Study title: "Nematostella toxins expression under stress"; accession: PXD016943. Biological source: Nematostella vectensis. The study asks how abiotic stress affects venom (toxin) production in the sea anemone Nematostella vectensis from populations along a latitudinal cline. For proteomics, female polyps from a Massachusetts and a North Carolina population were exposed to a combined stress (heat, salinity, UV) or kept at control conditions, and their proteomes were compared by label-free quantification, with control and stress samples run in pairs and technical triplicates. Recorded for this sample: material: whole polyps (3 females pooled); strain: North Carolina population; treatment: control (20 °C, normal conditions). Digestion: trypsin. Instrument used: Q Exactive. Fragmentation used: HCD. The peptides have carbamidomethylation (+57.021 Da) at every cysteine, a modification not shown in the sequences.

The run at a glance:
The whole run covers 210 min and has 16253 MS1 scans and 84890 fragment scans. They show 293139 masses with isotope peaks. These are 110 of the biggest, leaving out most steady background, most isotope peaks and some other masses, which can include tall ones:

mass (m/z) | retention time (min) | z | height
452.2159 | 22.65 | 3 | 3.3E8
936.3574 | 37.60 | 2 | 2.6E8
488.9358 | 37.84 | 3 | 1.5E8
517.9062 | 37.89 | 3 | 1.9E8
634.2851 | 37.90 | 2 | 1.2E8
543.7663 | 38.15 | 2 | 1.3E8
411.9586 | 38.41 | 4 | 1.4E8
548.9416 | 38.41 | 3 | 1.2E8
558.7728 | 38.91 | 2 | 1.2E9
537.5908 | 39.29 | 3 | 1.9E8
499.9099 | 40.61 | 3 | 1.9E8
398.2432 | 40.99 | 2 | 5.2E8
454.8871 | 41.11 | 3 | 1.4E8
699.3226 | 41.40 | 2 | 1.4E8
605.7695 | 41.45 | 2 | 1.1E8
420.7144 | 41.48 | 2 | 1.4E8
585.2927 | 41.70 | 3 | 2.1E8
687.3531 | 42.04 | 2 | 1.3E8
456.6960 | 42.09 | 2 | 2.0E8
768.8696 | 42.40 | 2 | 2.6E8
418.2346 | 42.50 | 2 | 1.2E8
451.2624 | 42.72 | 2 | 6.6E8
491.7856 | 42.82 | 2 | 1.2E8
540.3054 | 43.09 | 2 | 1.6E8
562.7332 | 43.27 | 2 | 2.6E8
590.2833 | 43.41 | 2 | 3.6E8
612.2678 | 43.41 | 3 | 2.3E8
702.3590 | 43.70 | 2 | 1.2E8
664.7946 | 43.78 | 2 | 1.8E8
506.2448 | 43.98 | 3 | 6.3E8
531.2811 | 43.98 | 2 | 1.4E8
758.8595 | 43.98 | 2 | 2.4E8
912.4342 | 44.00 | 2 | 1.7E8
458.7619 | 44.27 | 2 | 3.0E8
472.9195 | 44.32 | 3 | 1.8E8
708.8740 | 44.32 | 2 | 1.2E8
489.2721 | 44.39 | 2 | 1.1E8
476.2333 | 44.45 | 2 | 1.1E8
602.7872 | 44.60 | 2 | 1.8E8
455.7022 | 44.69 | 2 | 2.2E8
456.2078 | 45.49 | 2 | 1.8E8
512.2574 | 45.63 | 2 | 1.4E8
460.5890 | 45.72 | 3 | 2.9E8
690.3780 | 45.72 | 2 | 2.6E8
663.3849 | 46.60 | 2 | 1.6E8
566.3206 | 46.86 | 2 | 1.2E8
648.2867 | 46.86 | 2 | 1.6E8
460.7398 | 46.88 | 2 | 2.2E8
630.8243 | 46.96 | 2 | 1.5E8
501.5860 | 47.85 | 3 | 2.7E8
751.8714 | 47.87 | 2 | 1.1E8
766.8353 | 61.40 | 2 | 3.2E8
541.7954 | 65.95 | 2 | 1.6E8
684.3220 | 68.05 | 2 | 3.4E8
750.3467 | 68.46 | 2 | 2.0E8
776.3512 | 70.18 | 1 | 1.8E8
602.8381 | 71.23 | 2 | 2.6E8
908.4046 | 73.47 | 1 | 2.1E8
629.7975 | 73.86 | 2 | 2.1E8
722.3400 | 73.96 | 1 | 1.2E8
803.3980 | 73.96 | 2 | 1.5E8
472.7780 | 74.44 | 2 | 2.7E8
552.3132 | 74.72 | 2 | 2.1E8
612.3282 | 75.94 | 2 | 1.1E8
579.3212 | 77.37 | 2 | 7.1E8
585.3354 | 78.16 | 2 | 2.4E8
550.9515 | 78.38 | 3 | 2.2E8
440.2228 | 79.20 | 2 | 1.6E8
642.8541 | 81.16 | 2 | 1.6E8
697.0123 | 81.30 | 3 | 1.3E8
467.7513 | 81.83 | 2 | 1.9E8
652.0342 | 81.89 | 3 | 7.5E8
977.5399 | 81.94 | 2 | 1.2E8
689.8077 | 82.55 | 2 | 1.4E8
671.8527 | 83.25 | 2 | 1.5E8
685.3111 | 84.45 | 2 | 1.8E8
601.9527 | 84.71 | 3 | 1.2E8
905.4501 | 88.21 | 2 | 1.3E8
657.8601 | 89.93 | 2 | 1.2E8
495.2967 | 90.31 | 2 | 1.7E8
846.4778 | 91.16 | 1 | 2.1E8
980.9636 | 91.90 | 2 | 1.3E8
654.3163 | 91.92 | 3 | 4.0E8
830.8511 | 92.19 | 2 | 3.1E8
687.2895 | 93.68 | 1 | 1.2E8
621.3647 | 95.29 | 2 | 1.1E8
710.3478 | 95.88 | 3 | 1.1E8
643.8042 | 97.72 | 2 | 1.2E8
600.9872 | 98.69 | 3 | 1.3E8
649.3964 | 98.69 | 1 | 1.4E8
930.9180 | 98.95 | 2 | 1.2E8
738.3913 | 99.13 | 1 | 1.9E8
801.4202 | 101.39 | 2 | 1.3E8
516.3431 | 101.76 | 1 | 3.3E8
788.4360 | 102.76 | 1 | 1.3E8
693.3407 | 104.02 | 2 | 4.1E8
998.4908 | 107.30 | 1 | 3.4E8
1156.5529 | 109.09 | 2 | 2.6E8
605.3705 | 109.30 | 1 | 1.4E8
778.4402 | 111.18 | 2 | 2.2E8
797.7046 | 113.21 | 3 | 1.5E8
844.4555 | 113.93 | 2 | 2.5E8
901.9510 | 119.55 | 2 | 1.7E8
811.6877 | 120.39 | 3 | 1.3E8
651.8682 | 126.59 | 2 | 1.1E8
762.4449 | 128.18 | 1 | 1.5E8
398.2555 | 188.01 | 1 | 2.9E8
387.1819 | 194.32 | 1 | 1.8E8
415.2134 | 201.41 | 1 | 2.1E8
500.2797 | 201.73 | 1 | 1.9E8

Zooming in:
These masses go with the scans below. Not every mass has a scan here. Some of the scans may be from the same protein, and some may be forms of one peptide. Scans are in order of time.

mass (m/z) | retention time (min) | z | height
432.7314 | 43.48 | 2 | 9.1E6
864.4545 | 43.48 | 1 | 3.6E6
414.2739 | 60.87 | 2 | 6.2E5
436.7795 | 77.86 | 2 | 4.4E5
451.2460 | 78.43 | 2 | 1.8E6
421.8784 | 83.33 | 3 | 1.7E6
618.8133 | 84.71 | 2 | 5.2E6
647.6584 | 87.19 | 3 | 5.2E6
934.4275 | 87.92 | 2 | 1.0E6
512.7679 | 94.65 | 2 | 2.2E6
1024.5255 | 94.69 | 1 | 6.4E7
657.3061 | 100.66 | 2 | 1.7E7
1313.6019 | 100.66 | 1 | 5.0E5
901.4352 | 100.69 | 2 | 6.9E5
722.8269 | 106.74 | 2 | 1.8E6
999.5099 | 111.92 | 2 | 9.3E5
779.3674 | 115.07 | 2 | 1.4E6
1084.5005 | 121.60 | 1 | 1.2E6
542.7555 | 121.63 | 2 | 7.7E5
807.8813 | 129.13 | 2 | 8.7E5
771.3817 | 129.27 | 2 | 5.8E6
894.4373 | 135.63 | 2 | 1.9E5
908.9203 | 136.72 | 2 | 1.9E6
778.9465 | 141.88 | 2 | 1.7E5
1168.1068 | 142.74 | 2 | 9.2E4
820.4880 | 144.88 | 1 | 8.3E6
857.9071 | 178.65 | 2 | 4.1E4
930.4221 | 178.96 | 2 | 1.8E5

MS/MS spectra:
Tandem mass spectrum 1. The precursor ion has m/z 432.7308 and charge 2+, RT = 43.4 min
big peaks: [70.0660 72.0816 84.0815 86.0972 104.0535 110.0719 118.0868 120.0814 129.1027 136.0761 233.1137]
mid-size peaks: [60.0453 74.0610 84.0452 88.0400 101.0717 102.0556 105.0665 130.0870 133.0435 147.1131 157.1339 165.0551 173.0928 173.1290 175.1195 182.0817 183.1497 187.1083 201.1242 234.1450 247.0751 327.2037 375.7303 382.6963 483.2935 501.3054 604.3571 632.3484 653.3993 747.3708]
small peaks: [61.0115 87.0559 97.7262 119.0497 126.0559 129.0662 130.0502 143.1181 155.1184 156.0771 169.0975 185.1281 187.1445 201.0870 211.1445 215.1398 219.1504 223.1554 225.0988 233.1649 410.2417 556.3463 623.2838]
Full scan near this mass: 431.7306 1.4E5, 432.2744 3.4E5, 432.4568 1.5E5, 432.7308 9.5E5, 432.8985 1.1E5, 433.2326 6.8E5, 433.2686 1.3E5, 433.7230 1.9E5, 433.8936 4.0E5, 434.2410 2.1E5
Putative peptide: KTVTAMDV (90%)
Fragment ions: 72.0816 (V immonium) | 74.0610 (T immonium) | 84.0815 (K-NH3 immonium) | 88.0400 (D immonium) | 104.0535 (M immonium) | 118.0868 (y1) | 233.1137 (y2) | 483.2935 (b5-H2O) | 501.3054 (b5) | 632.3484 (b6) | 747.3708 (b7)

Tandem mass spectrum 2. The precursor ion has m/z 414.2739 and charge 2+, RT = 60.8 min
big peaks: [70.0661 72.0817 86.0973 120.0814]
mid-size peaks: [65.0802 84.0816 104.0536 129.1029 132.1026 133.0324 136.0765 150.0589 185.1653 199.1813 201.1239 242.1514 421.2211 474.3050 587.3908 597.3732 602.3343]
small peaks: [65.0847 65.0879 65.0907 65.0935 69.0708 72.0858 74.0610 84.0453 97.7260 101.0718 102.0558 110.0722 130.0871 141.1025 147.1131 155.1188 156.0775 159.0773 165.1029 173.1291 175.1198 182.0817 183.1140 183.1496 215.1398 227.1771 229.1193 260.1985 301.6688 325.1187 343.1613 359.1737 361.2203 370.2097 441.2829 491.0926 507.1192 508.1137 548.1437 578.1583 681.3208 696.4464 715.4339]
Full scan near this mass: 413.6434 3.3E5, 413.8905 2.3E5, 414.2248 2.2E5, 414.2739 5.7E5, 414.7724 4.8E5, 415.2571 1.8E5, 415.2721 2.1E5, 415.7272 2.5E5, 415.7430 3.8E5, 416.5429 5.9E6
Putative peptide: not identified

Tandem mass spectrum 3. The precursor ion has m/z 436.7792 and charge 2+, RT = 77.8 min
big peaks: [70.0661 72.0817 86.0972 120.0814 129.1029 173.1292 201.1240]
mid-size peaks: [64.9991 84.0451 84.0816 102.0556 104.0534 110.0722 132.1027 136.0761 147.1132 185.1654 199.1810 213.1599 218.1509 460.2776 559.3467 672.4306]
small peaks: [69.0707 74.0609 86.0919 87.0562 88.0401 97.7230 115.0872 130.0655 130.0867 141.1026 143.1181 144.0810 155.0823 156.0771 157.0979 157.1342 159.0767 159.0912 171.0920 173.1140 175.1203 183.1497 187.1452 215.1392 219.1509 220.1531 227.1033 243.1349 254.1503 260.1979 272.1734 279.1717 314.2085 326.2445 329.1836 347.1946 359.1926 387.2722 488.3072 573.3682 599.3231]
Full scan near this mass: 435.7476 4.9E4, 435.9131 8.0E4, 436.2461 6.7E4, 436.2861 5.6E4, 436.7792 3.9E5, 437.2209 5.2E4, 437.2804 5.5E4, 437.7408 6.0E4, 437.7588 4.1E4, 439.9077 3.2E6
Putative peptide: SLLVLEAK (99%)
Fragment ions: 72.0817 (V immonium) | 84.0451 (E-H2O immonium) | 84.0816 (K-NH3 immonium) | 86.0972 (L/I immonium) | 102.0556 (E immonium) | 129.1029 (y1-H2O) | 130.0867 (y1-NH3) | 147.1132 (y1) | 173.1292 (a2) | 185.1654 (internal LV-CO) | 201.1240 (b2) | 213.1599 (internal LV) | 215.1392 (internal LE-CO) | 218.1509 (y2) | 243.1349 (internal LE) | 314.2085 (b3) | 326.2445 (internal LLV) | 329.1836 (y3-H2O) | 347.1946 (y3) | 460.2776 (y4) | 559.3467 (y5) | 672.4306 (y6)

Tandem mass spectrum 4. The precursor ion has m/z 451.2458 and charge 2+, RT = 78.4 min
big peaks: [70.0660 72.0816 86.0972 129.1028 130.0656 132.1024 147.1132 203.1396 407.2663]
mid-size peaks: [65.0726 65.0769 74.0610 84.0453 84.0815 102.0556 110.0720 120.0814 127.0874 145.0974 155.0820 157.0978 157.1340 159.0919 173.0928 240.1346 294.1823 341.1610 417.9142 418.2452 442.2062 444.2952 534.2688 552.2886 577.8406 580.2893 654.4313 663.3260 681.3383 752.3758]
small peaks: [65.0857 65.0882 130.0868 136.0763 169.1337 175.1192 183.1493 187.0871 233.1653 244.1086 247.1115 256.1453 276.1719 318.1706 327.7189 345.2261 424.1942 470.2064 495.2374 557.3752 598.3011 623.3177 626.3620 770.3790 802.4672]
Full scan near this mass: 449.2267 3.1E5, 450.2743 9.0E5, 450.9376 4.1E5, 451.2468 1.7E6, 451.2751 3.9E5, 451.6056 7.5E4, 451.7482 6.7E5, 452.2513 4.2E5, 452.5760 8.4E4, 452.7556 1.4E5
Putative peptide: EKGPWTAL (35%)
Fragment ions: 70.0660 (P immonium) | 74.0610 (T immonium) | 84.0453 (E-H2O immonium) | 84.0815 (K-NH3 immonium) | 86.0972 (L/I immonium) | 102.0556 (a1) | 132.1024 (y1) | 159.0919 (W immonium) | 203.1396 (y2) | 240.1346 (b2-H2O) | 341.1610 (internal GPW) | 442.2062 (internal GPWT) | 580.2893 (b5-H2O) | 598.3011 (b5) | 681.3383 (b6-H2O) | 752.3758 (b7-H2O) | 770.3790 (b7)

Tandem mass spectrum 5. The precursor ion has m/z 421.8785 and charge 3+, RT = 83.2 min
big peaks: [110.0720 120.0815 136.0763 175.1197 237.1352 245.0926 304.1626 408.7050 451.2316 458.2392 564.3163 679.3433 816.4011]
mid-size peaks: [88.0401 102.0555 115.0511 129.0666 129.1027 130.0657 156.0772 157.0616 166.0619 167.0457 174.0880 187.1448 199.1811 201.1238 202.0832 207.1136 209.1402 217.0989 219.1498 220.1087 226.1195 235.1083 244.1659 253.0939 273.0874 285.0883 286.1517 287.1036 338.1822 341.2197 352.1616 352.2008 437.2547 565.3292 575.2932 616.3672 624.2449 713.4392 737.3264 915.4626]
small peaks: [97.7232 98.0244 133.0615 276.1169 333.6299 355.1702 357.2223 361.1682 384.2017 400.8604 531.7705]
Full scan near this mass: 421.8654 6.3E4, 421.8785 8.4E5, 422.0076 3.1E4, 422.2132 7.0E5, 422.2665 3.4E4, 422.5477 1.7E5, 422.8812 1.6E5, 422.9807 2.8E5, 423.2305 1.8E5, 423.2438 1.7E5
Putative peptide: NSFVHDIFER (75%)
Fragment ions: 88.0401 (D immonium) | 102.0555 (E immonium) | 110.0720 (H immonium) | 120.0815 (F immonium) | 174.0880 (a2) | 175.1197 (y1) | 202.0832 (b2) | 207.1136 (internal SF-CO) | 209.1402 (internal VH-CO) | 217.0989 (internal SF-H2O) | 226.1195 (y3++) | 235.1083 (internal SF) | 237.1352 (internal VH) | 253.0939 (internal HD) | 286.1517 (y2-H2O) | 304.1626 (y2) | 352.1616 (internal VHD) | 384.2017 (internal FVH) | 408.7050 (y6++) | 451.2316 (y3) | 458.2392 (y7++) | 531.7705 (y8++) | 564.3163 (y4) | 575.2932 (y9++) | 679.3433 (y5) | 816.4011 (y6)

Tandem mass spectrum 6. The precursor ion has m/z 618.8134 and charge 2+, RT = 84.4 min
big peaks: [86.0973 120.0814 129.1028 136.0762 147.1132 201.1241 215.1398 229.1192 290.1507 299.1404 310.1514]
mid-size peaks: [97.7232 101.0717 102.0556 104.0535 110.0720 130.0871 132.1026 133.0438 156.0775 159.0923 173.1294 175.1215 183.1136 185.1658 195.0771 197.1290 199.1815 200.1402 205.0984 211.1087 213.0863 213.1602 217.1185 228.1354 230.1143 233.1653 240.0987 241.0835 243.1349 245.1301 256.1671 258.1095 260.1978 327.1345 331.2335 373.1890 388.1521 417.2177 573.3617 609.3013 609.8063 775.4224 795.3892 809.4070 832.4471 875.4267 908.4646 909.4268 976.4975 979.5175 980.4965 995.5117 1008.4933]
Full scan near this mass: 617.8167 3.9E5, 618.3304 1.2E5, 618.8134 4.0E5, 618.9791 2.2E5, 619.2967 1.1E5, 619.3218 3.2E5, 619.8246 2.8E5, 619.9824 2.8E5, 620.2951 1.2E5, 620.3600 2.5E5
Putative peptide: QEFGSDLEALK (99%)
Fragment ions: 86.0973 (L/I immonium) | 101.0717 (a1) | 102.0556 (E immonium) | 120.0814 (F immonium) | 129.1028 (y1-H2O) | 130.0871 (y1-NH3) | 147.1132 (y1) | 230.1143 (a2) | 240.0987 (b2-H2O) | 241.0835 (b2-NH3) | 258.1095 (b2) | 260.1978 (y2) | 331.2335 (y3) | 388.1521 (b3-NH3) | 573.3617 (y5) | 609.8063 (prec-H2O++) | 775.4224 (y7) | 832.4471 (y8) | 979.5175 (y9)

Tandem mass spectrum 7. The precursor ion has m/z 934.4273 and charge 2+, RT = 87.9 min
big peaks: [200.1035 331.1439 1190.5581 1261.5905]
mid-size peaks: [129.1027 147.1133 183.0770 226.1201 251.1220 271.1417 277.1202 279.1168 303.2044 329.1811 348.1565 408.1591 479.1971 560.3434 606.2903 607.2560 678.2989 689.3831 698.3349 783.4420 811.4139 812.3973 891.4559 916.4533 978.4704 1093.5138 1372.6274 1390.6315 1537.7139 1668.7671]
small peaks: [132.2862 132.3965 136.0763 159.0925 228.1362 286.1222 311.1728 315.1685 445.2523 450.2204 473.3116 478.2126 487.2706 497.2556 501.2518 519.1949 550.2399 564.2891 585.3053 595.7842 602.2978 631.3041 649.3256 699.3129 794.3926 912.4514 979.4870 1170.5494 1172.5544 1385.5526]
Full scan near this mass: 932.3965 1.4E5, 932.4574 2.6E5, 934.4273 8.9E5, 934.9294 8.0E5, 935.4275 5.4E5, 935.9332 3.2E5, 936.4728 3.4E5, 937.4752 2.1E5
Putative peptide: AQMFEAPDSSDESGLGVK (99%)
Fragment ions: 129.1027 (y1-H2O) | 147.1133 (y1) | 183.0770 (b2-NH3) | 200.1035 (b2) | 228.1362 (internal GLG) | 251.1220 (internal MF-CO) | 277.1202 (internal FE) | 279.1168 (internal MF) | 303.2044 (y3) | 315.1685 (internal SGLG) | 331.1439 (b3) | 348.1565 (internal FEA) | 408.1591 (internal MFE) | 450.2204 (a4) | 473.3116 (y5) | 478.2126 (b4) | 479.1971 (internal MFEA) | 560.3434 (y6) | 595.7842 (y12++) | 607.2560 (b5) | 631.3041 (y13++) | 678.2989 (b6) | 689.3831 (y7) | 891.4559 (y9) | 978.4704 (y10) | 1093.5138 (y11) | 1172.5544 (y12-H2O) | 1190.5581 (y12) | 1261.5905 (y13) | 1372.6274 (y14-H2O) | 1390.6315 (y14) | 1537.7139 (y15) | 1668.7671 (y16)

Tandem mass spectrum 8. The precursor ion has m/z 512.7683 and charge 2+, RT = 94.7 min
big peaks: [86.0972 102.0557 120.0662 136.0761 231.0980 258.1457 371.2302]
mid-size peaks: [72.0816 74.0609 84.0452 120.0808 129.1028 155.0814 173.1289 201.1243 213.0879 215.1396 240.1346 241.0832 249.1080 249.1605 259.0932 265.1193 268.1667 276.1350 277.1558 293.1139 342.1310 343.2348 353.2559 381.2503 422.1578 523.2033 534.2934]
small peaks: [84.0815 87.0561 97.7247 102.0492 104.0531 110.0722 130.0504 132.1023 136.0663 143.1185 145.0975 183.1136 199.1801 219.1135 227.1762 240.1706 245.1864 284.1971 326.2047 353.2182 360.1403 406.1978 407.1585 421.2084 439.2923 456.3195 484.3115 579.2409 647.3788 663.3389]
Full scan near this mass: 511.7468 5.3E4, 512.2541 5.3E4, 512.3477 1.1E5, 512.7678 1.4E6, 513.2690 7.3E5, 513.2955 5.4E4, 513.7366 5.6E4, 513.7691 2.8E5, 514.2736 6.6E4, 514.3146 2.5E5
Putative peptide: ISGLIYEET (99%)
Fragment ions: 74.0609 (T immonium) | 84.0452 (E-H2O immonium) | 86.0972 (L/I immonium) | 102.0557 (y1-H2O) | 120.0662 (y1) | 136.0761 (Y immonium) | 173.1289 (a2) | 183.1136 (b2-H2O) | 199.1801 (internal LI-CO) | 201.1243 (b2) | 227.1762 (internal LI) | 231.0980 (y2-H2O) | 240.1346 (b3-H2O) | 241.0832 (internal EE-H2O) | 249.1080 (y2) | 249.1605 (internal IY-CO) | 258.1457 (b3) | 259.0932 (internal EE) | 265.1193 (internal YE-CO) | 277.1558 (internal IY) | 284.1971 (internal GLI) | 293.1139 (internal YE) | 343.2348 (a4) | 353.2182 (b4-H2O) | 360.1403 (y3-H2O) | 371.2302 (b4) | 406.1978 (internal IYE) | 422.1578 (internal YEE) | 456.3195 (a5) | 484.3115 (b5) | 523.2033 (y4-H2O) | 647.3788 (b6)

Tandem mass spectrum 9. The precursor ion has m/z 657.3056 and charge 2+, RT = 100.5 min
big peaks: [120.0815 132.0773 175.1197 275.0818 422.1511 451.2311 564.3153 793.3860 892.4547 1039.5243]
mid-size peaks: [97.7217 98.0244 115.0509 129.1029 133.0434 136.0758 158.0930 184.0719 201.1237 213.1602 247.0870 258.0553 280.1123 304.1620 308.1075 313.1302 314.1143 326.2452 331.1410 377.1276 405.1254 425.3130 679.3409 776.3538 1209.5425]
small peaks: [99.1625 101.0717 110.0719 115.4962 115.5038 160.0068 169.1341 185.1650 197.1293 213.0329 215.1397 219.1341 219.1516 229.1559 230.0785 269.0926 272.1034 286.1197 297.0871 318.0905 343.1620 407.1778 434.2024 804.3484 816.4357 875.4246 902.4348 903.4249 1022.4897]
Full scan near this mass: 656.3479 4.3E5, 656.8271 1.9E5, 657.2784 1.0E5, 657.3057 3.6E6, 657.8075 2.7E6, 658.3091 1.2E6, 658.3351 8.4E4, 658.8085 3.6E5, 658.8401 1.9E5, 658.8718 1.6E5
Putative peptide: NCFVNDIFER (99%)
Fragment ions: 120.0815 (F immonium) | 133.0434 (C(cam) immonium) | 158.0930 (y1-NH3) | 175.1197 (y1) | 230.0785 (internal ND) | 247.0870 (a2) | 258.0553 (b2-NH3) | 275.0818 (b2) | 280.1123 (internal CF-CO) | 304.1620 (y2) | 308.1075 (internal CF) | 343.1620 (internal NDI) | 405.1254 (b3-NH3) | 407.1778 (internal CFV) | 422.1511 (b3) | 434.2024 (y3-NH3) | 451.2311 (y3) | 564.3153 (y4) | 679.3409 (y5) | 776.3538 (y6-NH3) | 793.3860 (y6) | 875.4246 (y7-NH3) | 892.4547 (y7) | 1022.4897 (y8-NH3) | 1039.5243 (y8)

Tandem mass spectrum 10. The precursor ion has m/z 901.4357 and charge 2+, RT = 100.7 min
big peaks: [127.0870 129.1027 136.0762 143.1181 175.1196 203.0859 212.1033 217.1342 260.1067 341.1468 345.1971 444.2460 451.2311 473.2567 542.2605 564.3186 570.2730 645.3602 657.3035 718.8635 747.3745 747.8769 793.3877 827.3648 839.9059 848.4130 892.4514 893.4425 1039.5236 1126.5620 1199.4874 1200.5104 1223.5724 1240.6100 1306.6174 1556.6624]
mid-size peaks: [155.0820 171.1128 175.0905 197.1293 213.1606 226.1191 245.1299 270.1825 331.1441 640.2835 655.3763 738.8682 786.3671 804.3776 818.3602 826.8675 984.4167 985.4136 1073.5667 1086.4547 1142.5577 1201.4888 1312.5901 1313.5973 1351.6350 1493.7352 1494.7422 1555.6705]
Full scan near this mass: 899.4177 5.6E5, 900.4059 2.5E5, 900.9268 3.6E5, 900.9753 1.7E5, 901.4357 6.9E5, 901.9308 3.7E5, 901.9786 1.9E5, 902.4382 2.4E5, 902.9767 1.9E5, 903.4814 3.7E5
Putative peptide: AMVIM(+15.99)NSFVNDIFER (90%)
Fragment ions: 175.0905 (a2) | 175.1196 (y1) | 203.0859 (b2) | 451.2311 (y3) | 564.3186 (y4) | 793.3877 (y6) | 892.4514 (y7) | 1039.5236 (y8) | 1126.5620 (y9) | 1223.5724 (y10-NH3) | 1240.6100 (y10) | 1351.6350 (b12)

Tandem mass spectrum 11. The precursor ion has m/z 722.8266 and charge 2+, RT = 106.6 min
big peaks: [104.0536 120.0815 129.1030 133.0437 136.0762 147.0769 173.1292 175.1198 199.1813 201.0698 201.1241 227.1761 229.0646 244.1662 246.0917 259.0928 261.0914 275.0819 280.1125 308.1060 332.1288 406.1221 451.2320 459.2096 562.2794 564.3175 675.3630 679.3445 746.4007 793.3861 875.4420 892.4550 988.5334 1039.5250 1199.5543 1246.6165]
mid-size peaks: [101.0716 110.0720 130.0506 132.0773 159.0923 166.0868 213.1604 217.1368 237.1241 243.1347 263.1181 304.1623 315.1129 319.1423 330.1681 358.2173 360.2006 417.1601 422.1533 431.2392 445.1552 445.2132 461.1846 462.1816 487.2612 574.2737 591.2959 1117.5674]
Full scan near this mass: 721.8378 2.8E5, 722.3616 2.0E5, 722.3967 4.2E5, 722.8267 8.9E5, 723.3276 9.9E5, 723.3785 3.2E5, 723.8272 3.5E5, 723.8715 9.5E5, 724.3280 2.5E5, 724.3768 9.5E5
Relative to scan 9, the neutral mass is about 131.04 Da heavier. Shared peaks include that scan's y1, y2, y3, y4, y5, y6, y7 and y8. Moved by the same mass: scan 9's b2 to 406.1221 (b3 here).
Putative peptide: MNCFVNDIFER (99%)
Fragment ions: 104.0536 (M immonium) | 120.0815 (F immonium) | 133.0437 (C(cam) immonium) | 175.1198 (y1) | 229.0646 (b2-NH3) | 246.0917 (b2) | 275.0819 (internal NC) | 280.1125 (internal CF-CO) | 304.1623 (y2) | 308.1060 (internal CF) | 406.1221 (b3) | 422.1533 (internal NCF) | 451.2320 (y3) | 564.3175 (y4) | 679.3445 (y5) | 793.3861 (y6) | 892.4550 (y7) | 1039.5250 (y8) | 1199.5543 (y9)

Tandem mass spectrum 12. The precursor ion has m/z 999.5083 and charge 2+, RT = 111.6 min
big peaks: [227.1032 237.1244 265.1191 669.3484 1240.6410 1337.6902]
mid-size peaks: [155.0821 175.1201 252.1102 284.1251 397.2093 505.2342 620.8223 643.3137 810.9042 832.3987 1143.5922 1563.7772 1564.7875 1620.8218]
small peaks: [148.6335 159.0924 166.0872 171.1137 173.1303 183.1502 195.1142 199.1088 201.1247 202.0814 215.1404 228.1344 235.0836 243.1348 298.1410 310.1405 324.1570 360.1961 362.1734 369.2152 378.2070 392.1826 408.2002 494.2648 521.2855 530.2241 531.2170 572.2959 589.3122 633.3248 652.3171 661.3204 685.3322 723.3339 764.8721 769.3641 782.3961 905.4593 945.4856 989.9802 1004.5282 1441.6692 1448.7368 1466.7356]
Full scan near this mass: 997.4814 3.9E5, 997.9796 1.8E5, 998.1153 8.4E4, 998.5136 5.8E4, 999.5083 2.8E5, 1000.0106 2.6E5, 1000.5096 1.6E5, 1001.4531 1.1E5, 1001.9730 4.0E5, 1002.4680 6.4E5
Putative peptide: TYIGPEPPPTLNEDWIR (99%)
Fragment ions: 155.0821 (internal GP) | 159.0924 (W immonium) | 171.1137 (internal IG) | 175.1201 (y1) | 195.1142 (internal PP) | 199.1088 (internal PT) | 215.1404 (internal TL) | 227.1032 (internal PE) | 228.1344 (internal LN) | 237.1244 (a2) | 265.1191 (b2) | 284.1251 (internal GPE) | 324.1570 (internal PEP) | 360.1961 (b3-H2O) | 378.2070 (b3) | 397.2093 (internal IGPE) | 572.2959 (y9++) | 589.3122 (y4) | 620.8223 (y10++) | 633.3248 (a6) | 643.3137 (b6-H2O) | 661.3204 (b6) | 669.3484 (y11++) | 782.3961 (y13++) | 810.9042 (y14++) | 832.3987 (y6) | 945.4856 (y7) | 1143.5922 (y9) | 1240.6410 (y10) | 1337.6902 (y11) | 1448.7368 (y12-H2O) | 1466.7356 (y12) | 1563.7772 (y13) | 1564.7875 (y13 13C) | 1620.8218 (y14)

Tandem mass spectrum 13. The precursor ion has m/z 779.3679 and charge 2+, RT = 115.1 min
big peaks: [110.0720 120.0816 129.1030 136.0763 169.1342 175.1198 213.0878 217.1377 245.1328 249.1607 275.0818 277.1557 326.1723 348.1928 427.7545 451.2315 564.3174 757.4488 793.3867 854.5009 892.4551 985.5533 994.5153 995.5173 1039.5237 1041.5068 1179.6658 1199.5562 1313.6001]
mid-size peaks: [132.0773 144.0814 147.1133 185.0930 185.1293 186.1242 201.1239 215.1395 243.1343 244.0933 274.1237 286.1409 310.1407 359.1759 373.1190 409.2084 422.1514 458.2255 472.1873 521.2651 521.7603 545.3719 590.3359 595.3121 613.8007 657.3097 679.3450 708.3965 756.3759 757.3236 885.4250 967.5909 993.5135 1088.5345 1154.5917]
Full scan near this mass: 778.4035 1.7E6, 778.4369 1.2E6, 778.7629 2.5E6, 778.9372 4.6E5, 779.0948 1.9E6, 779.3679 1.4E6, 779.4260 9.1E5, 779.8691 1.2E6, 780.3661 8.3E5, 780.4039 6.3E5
Against scan 11, the neutral mass is about 113.08 Da heavier. The peaks in common include scan 11's y1, y3, y4, y5, y6, y7, y8 and y9. Moved by the same mass: scan 11's b2 to 359.1759 (b3 here).
Putative peptide: IMNCFVNDIFER (99%)
Fragment ions: 120.0816 (F immonium) | 175.1198 (y1) | 217.1377 (a2) | 245.1328 (b2) | 359.1759 (b3) | 422.1514 (internal NCF) | 451.2315 (y3) | 564.3174 (y4) | 657.3097 (y10++) | 679.3450 (y5) | 793.3867 (y6) | 892.4551 (y7) | 1039.5237 (y8) | 1199.5562 (y9) | 1313.6001 (y10)

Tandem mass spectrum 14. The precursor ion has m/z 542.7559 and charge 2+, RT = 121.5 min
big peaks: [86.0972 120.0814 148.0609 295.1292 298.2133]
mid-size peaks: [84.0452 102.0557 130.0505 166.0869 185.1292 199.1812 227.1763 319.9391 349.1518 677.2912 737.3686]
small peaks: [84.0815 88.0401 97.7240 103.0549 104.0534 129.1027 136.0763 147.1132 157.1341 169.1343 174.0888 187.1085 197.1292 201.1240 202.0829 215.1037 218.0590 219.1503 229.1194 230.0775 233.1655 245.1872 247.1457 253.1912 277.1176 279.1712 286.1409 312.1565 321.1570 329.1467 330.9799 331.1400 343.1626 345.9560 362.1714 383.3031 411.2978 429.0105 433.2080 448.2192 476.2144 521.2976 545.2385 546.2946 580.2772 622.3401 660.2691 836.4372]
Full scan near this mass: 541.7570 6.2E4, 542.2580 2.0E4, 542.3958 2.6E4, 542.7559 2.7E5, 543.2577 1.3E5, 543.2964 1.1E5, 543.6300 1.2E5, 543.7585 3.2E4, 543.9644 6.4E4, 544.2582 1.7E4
Putative peptide: NSFVNDIFE (99%)
Fragment ions: 84.0452 (E-H2O immonium) | 86.0972 (L/I immonium) | 88.0401 (D immonium) | 102.0557 (E immonium) | 120.0814 (F immonium) | 130.0505 (y1-H2O) | 148.0609 (y1) | 174.0888 (a2) | 201.1240 (internal DI-CO) | 202.0829 (b2) | 219.1503 (internal FV-CO) | 229.1194 (internal DI) | 230.0775 (internal ND) | 247.1457 (internal FV) | 277.1176 (y2-H2O) | 295.1292 (y2) | 321.1570 (a3) | 329.1467 (internal VND) | 331.1400 (b3-H2O) | 343.1626 (internal NDI) | 349.1518 (b3) | 448.2192 (b4) | 476.2144 (internal FVND) | 545.2385 (b5-NH3) | 660.2691 (b6-NH3) | 677.2912 (b6)

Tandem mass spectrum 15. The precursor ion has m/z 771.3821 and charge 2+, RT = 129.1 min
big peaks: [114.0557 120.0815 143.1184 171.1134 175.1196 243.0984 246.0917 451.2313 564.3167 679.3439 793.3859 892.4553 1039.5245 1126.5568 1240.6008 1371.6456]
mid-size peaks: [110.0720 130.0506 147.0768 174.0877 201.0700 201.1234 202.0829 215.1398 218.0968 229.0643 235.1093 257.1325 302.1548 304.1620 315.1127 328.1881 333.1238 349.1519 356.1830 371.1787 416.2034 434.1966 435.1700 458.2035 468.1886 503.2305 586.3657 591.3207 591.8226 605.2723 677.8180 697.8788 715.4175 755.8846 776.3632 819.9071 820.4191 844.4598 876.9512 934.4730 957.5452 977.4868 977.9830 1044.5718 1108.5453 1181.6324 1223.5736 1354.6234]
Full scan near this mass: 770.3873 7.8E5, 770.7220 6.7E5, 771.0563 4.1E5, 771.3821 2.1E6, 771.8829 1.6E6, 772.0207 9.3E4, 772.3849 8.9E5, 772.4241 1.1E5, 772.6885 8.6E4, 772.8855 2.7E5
Putative peptide: GIMNSFVNDIFER (99%)
Fragment ions: 120.0815 (F immonium) | 143.1184 (a2) | 171.1134 (b2) | 174.0877 (internal NS-CO) | 175.1196 (y1) | 202.0829 (internal NS) | 218.0968 (internal MN-CO) | 235.1093 (internal SF) | 246.0917 (internal MN) | 302.1548 (b3) | 304.1620 (y2) | 315.1127 (internal MNS-H2O) | 333.1238 (internal MNS) | 349.1519 (internal NSF) | 451.2313 (y3) | 503.2305 (b5) | 564.3167 (y4) | 679.3439 (y5) | 776.3632 (y6-NH3) | 793.3859 (y6) | 892.4553 (y7) | 1039.5245 (y8) | 1108.5453 (y9-H2O) | 1126.5568 (y9) | 1223.5736 (y10-NH3) | 1240.6008 (y10) | 1354.6234 (y11-NH3) | 1371.6456 (y11)

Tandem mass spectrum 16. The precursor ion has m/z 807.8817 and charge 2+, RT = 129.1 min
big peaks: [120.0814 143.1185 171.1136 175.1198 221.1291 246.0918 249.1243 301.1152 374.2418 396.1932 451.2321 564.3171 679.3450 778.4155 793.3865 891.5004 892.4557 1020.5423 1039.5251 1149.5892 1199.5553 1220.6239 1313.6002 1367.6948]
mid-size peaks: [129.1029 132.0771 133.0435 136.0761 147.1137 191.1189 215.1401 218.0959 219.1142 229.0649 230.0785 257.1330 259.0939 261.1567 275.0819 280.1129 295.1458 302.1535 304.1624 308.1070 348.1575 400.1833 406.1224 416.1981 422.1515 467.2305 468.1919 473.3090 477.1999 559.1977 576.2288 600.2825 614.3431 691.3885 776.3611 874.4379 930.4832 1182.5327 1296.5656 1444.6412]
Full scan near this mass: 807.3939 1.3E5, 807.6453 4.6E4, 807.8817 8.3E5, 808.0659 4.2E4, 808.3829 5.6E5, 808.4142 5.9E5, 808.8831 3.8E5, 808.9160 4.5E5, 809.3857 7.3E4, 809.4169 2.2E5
Relative to scan 13, this peptide measures about 57.03 Da heavier. Recurring here: scan 13's y3, y4, y5, y6, y7, y8, y9 and y10. Shifted by that mass: that scan's b2 to 302.1535 (b3 here), b3 to 416.1981 (b4 here).
Putative peptide: GIMNCFVNDIFER (99%)
Fragment ions: 120.0814 (F immonium) | 133.0435 (C(cam) immonium) | 143.1185 (a2) | 171.1136 (b2) | 175.1198 (y1) | 218.0959 (internal MN-CO) | 230.0785 (internal ND) | 246.0918 (internal MN) | 275.0819 (internal NC) | 280.1129 (internal CF-CO) | 302.1535 (b3) | 304.1624 (y2) | 308.1070 (internal CF) | 406.1224 (internal MNC) | 416.1981 (b4) | 422.1515 (internal NCF) | 451.2321 (y3) | 559.1977 (b5-NH3) | 564.3171 (y4) | 576.2288 (b5) | 600.2825 (y9++) | 679.3450 (y5) | 776.3611 (y6-NH3) | 793.3865 (y6) | 874.4379 (y7-H2O) | 892.4557 (y7) | 1039.5251 (y8) | 1182.5327 (y9-NH3) | 1199.5553 (y9) | 1296.5656 (y10-NH3) | 1313.6002 (y10) | 1444.6412 (y11)

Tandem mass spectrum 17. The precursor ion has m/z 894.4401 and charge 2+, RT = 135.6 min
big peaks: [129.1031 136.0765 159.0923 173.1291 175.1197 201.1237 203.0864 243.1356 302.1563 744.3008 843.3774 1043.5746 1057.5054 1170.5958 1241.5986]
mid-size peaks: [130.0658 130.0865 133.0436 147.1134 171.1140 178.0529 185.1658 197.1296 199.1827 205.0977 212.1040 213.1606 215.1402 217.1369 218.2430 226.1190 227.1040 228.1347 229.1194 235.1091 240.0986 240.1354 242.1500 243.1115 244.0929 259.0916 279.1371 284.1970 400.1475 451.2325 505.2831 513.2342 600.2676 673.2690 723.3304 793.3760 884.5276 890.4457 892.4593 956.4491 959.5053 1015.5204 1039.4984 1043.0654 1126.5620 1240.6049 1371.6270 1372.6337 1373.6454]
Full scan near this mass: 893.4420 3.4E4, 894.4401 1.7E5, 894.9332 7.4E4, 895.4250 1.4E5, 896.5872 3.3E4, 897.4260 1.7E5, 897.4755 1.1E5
Putative peptide: AMVIMN(+0.98)SFVNDIFER at M+1 (80%); else AMVIMNSFVNDIFER at M+2 (10%)
Either deamidation, or the instrument picked a heavier isotope.
Fragment ions for the leading candidate: 175.1197 (y1) | 203.0864 (b2) | 302.1563 (b3) | 451.2325 (y3) | 892.4593 (y7) | 1126.5620 (y9) | 1241.5986 (y10) | 1372.6337 (y11) | 1373.6454 (y11 13C)

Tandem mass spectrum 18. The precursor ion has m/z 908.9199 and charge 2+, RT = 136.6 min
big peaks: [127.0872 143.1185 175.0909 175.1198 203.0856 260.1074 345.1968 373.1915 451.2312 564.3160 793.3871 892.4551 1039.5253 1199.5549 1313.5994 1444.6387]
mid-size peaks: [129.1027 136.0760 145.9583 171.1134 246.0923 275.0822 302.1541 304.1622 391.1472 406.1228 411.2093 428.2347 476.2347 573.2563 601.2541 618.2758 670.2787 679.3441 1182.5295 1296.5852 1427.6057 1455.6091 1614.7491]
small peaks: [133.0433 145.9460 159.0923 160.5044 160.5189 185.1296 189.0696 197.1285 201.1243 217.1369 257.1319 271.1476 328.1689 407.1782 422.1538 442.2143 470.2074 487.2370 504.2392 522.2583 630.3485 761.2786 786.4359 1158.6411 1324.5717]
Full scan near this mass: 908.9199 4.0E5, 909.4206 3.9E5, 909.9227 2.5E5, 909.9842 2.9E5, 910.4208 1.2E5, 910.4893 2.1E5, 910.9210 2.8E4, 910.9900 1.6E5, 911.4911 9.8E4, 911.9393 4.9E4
Relative to scan 16, the neutral mass is about 202.08 Da heavier. Recurring here: scan 16's y4, y5, y6, y7, y8, y9, y10 and y11. Moved by the same mass: scan 16's b2 to 373.1915 (b4 here), b4 to 618.2758 (b6 here).
Putative peptide: AMGIMNCFVNDIFER (99%)
Fragment ions: 133.0433 (C(cam) immonium) | 143.1185 (internal GI-CO) | 171.1134 (internal GI) | 175.0909 (a2) | 175.1198 (y1) | 189.0696 (internal MG) | 203.0856 (b2) | 246.0923 (internal MN) | 260.1074 (b3) | 275.0822 (internal NC) | 302.1541 (internal MGI) | 304.1622 (y2) | 345.1968 (a4) | 373.1915 (b4) | 406.1228 (internal MNC) | 407.1782 (internal CFV) | 422.1538 (internal NCF) | 451.2312 (y3) | 564.3160 (y4) | 601.2541 (b6-NH3) | 618.2758 (b6) | 679.3441 (y5) | 761.2786 (b7-NH3) | 793.3871 (y6) | 892.4551 (y7) | 1039.5253 (y8) | 1182.5295 (y9-NH3) | 1199.5549 (y9) | 1313.5994 (y10) | 1427.6057 (y11-NH3) | 1444.6387 (y11) | 1614.7491 (y13)

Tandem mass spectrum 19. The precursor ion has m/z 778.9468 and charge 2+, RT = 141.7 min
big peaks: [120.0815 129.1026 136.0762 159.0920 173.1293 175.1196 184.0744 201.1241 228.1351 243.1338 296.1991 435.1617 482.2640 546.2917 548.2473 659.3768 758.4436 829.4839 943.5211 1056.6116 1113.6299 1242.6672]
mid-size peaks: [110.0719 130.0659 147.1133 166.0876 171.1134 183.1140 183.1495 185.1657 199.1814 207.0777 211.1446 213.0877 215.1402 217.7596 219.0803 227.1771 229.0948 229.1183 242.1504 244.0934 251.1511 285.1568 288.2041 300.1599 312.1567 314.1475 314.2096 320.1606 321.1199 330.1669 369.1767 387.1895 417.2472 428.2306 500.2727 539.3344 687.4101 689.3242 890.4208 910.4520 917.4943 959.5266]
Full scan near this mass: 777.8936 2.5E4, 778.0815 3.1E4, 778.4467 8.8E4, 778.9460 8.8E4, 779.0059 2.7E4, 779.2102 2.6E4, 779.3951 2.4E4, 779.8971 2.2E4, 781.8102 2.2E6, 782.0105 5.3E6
Putative peptide: LSLEGINAVLEELR at M+1 (99%)
Fragment ions: 171.1134 (internal GI) | 173.1293 (a2) | 175.1196 (y1) | 183.1140 (b2-H2O) | 201.1241 (b2) | 215.1402 (internal LE-CO) | 228.1351 (internal IN) | 243.1338 (internal LE) | 285.1568 (internal GIN) | 288.2041 (y2) | 296.1991 (b3-H2O) | 312.1567 (internal SLE-H2O) | 314.2096 (b3) | 330.1669 (internal SLE) | 387.1895 (internal SLEG) | 417.2472 (y3) | 482.2640 (b5-H2O) | 500.2727 (b5) | 546.2917 (y4) | 659.3768 (y5) | 758.4436 (y6) | 829.4839 (y7) | 943.5211 (y8) | 1056.6116 (y9) | 1113.6299 (y10) | 1242.6672 (y11)

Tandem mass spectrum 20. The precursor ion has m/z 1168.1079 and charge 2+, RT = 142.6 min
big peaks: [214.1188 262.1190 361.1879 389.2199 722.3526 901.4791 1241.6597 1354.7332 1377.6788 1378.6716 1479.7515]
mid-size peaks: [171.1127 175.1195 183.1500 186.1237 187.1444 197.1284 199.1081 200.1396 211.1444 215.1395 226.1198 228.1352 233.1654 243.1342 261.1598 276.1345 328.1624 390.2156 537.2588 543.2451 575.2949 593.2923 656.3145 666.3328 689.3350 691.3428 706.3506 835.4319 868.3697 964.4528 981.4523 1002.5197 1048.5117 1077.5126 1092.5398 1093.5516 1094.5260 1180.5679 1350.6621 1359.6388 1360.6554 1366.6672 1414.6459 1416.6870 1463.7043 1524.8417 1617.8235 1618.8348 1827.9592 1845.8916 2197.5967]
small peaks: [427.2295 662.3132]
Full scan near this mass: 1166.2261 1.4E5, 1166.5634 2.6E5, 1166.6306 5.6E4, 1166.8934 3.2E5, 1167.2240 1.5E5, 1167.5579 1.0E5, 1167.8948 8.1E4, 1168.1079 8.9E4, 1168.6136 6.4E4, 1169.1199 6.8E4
Putative peptide: FNVFGDMGILPAATPIANEMVK (90%)
Fragment ions: 262.1190 (b2) | 361.1879 (b3) | 691.3428 (y6) | 868.3697 (b8) | 901.4791 (y8) | 981.4523 (b9) | 1002.5197 (y9) | 1077.5126 (b10-NH3) | 1094.5260 (b10) | 1241.6597 (y12) | 1354.7332 (y13) | 1416.6870 (b14-H2O) | 1524.8417 (y15) | 1827.9592 (y18)

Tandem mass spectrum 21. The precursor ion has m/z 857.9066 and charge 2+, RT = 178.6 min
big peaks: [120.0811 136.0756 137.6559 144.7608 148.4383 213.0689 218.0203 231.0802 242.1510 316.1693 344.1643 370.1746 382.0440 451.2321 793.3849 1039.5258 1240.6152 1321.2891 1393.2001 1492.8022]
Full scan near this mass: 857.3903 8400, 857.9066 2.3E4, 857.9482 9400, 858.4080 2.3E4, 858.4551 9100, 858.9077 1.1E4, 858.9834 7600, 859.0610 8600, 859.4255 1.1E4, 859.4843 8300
Relative to scan 15, this peptide measures about 173.05 Da heavier. Shared peaks include scan 15's y3, y6 and y8. Shifted by that mass: scan 15's b2 to 344.1643 (b3 here).
Putative peptide: (+42.01)-MGIMNSFVNDIFER (90%)
Fragment ions: 120.0811 (F immonium) | 213.0689 (b2-H2O) | 231.0802 (b2) | 316.1693 (a3) | 344.1643 (b3) | 451.2321 (y3) | 793.3849 (y6) | 1039.5258 (y8)

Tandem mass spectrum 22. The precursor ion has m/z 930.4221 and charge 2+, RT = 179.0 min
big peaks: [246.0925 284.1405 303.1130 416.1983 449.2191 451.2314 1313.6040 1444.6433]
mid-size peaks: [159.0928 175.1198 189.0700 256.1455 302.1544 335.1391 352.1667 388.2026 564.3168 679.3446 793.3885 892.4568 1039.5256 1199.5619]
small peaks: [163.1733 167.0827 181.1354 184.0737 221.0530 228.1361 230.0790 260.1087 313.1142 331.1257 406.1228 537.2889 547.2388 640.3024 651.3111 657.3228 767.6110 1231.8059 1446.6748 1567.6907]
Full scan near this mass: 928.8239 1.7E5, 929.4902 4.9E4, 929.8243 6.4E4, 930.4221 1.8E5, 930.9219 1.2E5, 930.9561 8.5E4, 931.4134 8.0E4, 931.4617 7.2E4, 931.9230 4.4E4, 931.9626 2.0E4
Relative to scan 18, the neutral mass is about 43.00 Da heavier. Recurring here: scan 18's y4, y5, y6, y7, y8, y9, y10 and y11. Shifted by that mass: scan 18's b2 to 246.0925, b3 to 303.1130, b4 to 416.1983.
Putative peptide: (+43.01)-AMGIMNCFVNDIFER (90%)
Fragment ions: 175.1198 (y1) | 189.0700 (internal MG) | 230.0790 (internal ND) | 246.0925 (b2) | 302.1544 (internal MGI) | 303.1130 (b3) | 388.2026 (a4) | 406.1228 (internal MNC) | 416.1983 (b4) | 451.2314 (y3) | 547.2388 (b5) | 564.3168 (y4) | 679.3446 (y5) | 793.3885 (y6) | 892.4568 (y7) | 1039.5256 (y8) | 1199.5619 (y9) | 1313.6040 (y10) | 1444.6433 (y11)

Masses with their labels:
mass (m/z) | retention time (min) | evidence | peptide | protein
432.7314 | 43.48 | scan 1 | KTVTAMDV | Histone H4 (A7SHX4)
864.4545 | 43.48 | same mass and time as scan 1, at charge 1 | KTVTAMDV | Histone H4 (A7SHX4)
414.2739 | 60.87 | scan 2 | unknown | -
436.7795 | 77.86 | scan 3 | SLLVLEAK | Vacuolar protein-sorting-associated protein 25 (A7RRM9)
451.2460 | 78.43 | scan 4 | EKGPWTAL (only a guess) | Cytochrome c oxidase subunit 4 (A7RRF4), if the peptide is right
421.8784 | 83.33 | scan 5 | NSFVHDIFER (uncertain) | a variant or close relative of Histone H4 (A7SHX4), if the peptide is right
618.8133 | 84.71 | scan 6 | QEFGSDLEALK | Cytochrome c oxidase subunit 4 (A7RRF4)
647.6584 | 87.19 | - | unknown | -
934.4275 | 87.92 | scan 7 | AQMFEAPDSSDESGLGVK | Vacuolar protein-sorting-associated protein 25 (A7RRM9)
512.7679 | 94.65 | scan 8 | ISGLIYEET | Histone H4 (A7SHX4)
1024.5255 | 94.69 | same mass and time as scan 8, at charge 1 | ISGLIYEET | Histone H4 (A7SHX4)
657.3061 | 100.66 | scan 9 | NCFVNDIFER | a variant or close relative of Histone H4 (A7SHX4)
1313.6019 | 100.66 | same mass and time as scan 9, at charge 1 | NCFVNDIFER | a variant or close relative of Histone H4 (A7SHX4)
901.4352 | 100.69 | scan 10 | AMVIM(+15.99)NSFVNDIFER | a variant or close relative of Histone H4 (A7SHX4)
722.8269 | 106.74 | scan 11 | MNCFVNDIFER | a variant or close relative of Histone H4 (A7SHX4)
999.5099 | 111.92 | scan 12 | TYIGPEPPPTLNEDWIR | Cytochrome c oxidase subunit 4 (A7RRF4)
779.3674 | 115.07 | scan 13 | IMNCFVNDIFER | a variant or close relative of Histone H4 (A7SHX4)
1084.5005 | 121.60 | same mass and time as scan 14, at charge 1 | NSFVNDIFE | Histone H4 (A7SHX4)
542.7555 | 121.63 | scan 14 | NSFVNDIFE | Histone H4 (A7SHX4)
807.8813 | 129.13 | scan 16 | GIMNCFVNDIFER | a variant or close relative of Histone H4 (A7SHX4)
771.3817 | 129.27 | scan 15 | GIMNSFVNDIFER | Histone H4 (A7SHX4)
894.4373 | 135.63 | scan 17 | AMVIMN(+0.98)SFVNDIFER at M+1 (uncertain) | a variant or close relative of Histone H4 (A7SHX4)
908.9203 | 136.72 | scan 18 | AMGIMNCFVNDIFER | a variant or close relative of Histone H4 (A7SHX4)
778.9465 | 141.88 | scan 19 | LSLEGINAVLEELR at M+1 | Vacuolar protein-sorting-associated protein 25 (A7RRM9)
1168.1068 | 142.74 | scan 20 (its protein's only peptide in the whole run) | FNVFGDMGILPAATPIANEMVK | Acid phosphatase (A7S424) (rests on one peptide)
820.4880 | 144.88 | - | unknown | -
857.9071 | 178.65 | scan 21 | (+42.01)-MGIMNSFVNDIFER | Histone H4 (A7SHX4)
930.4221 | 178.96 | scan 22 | (+43.01)-AMGIMNCFVNDIFER | a variant or close relative of Histone H4 (A7SHX4)

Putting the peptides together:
- Scans 1, 8, 9, 10, 11, 13, 14, 15, 16, 17, 18, 21 and 22: 11 peptides of Histone H4 (NEMVEDRAFT_v1g118965, A7SHX4) or of its close relatives. Scan 5 may belong here too.
- Scans 3, 7 and 19: 3 peptides of Vacuolar protein-sorting-associated protein 25 (NEMVEDRAFT_v1g161954, A7RRM9). These scans cover residues 68-81, 151-158 and 161-178 of its 181 residues.
- Scans 6 and 12: 2 peptides of Cytochrome c oxidase subunit 4 (NEMVEDRAFT_v1g240152, A7RRF4). These scans cover residues 32-42 and 102-118 of its 141 residues. Scan 4 may belong here too.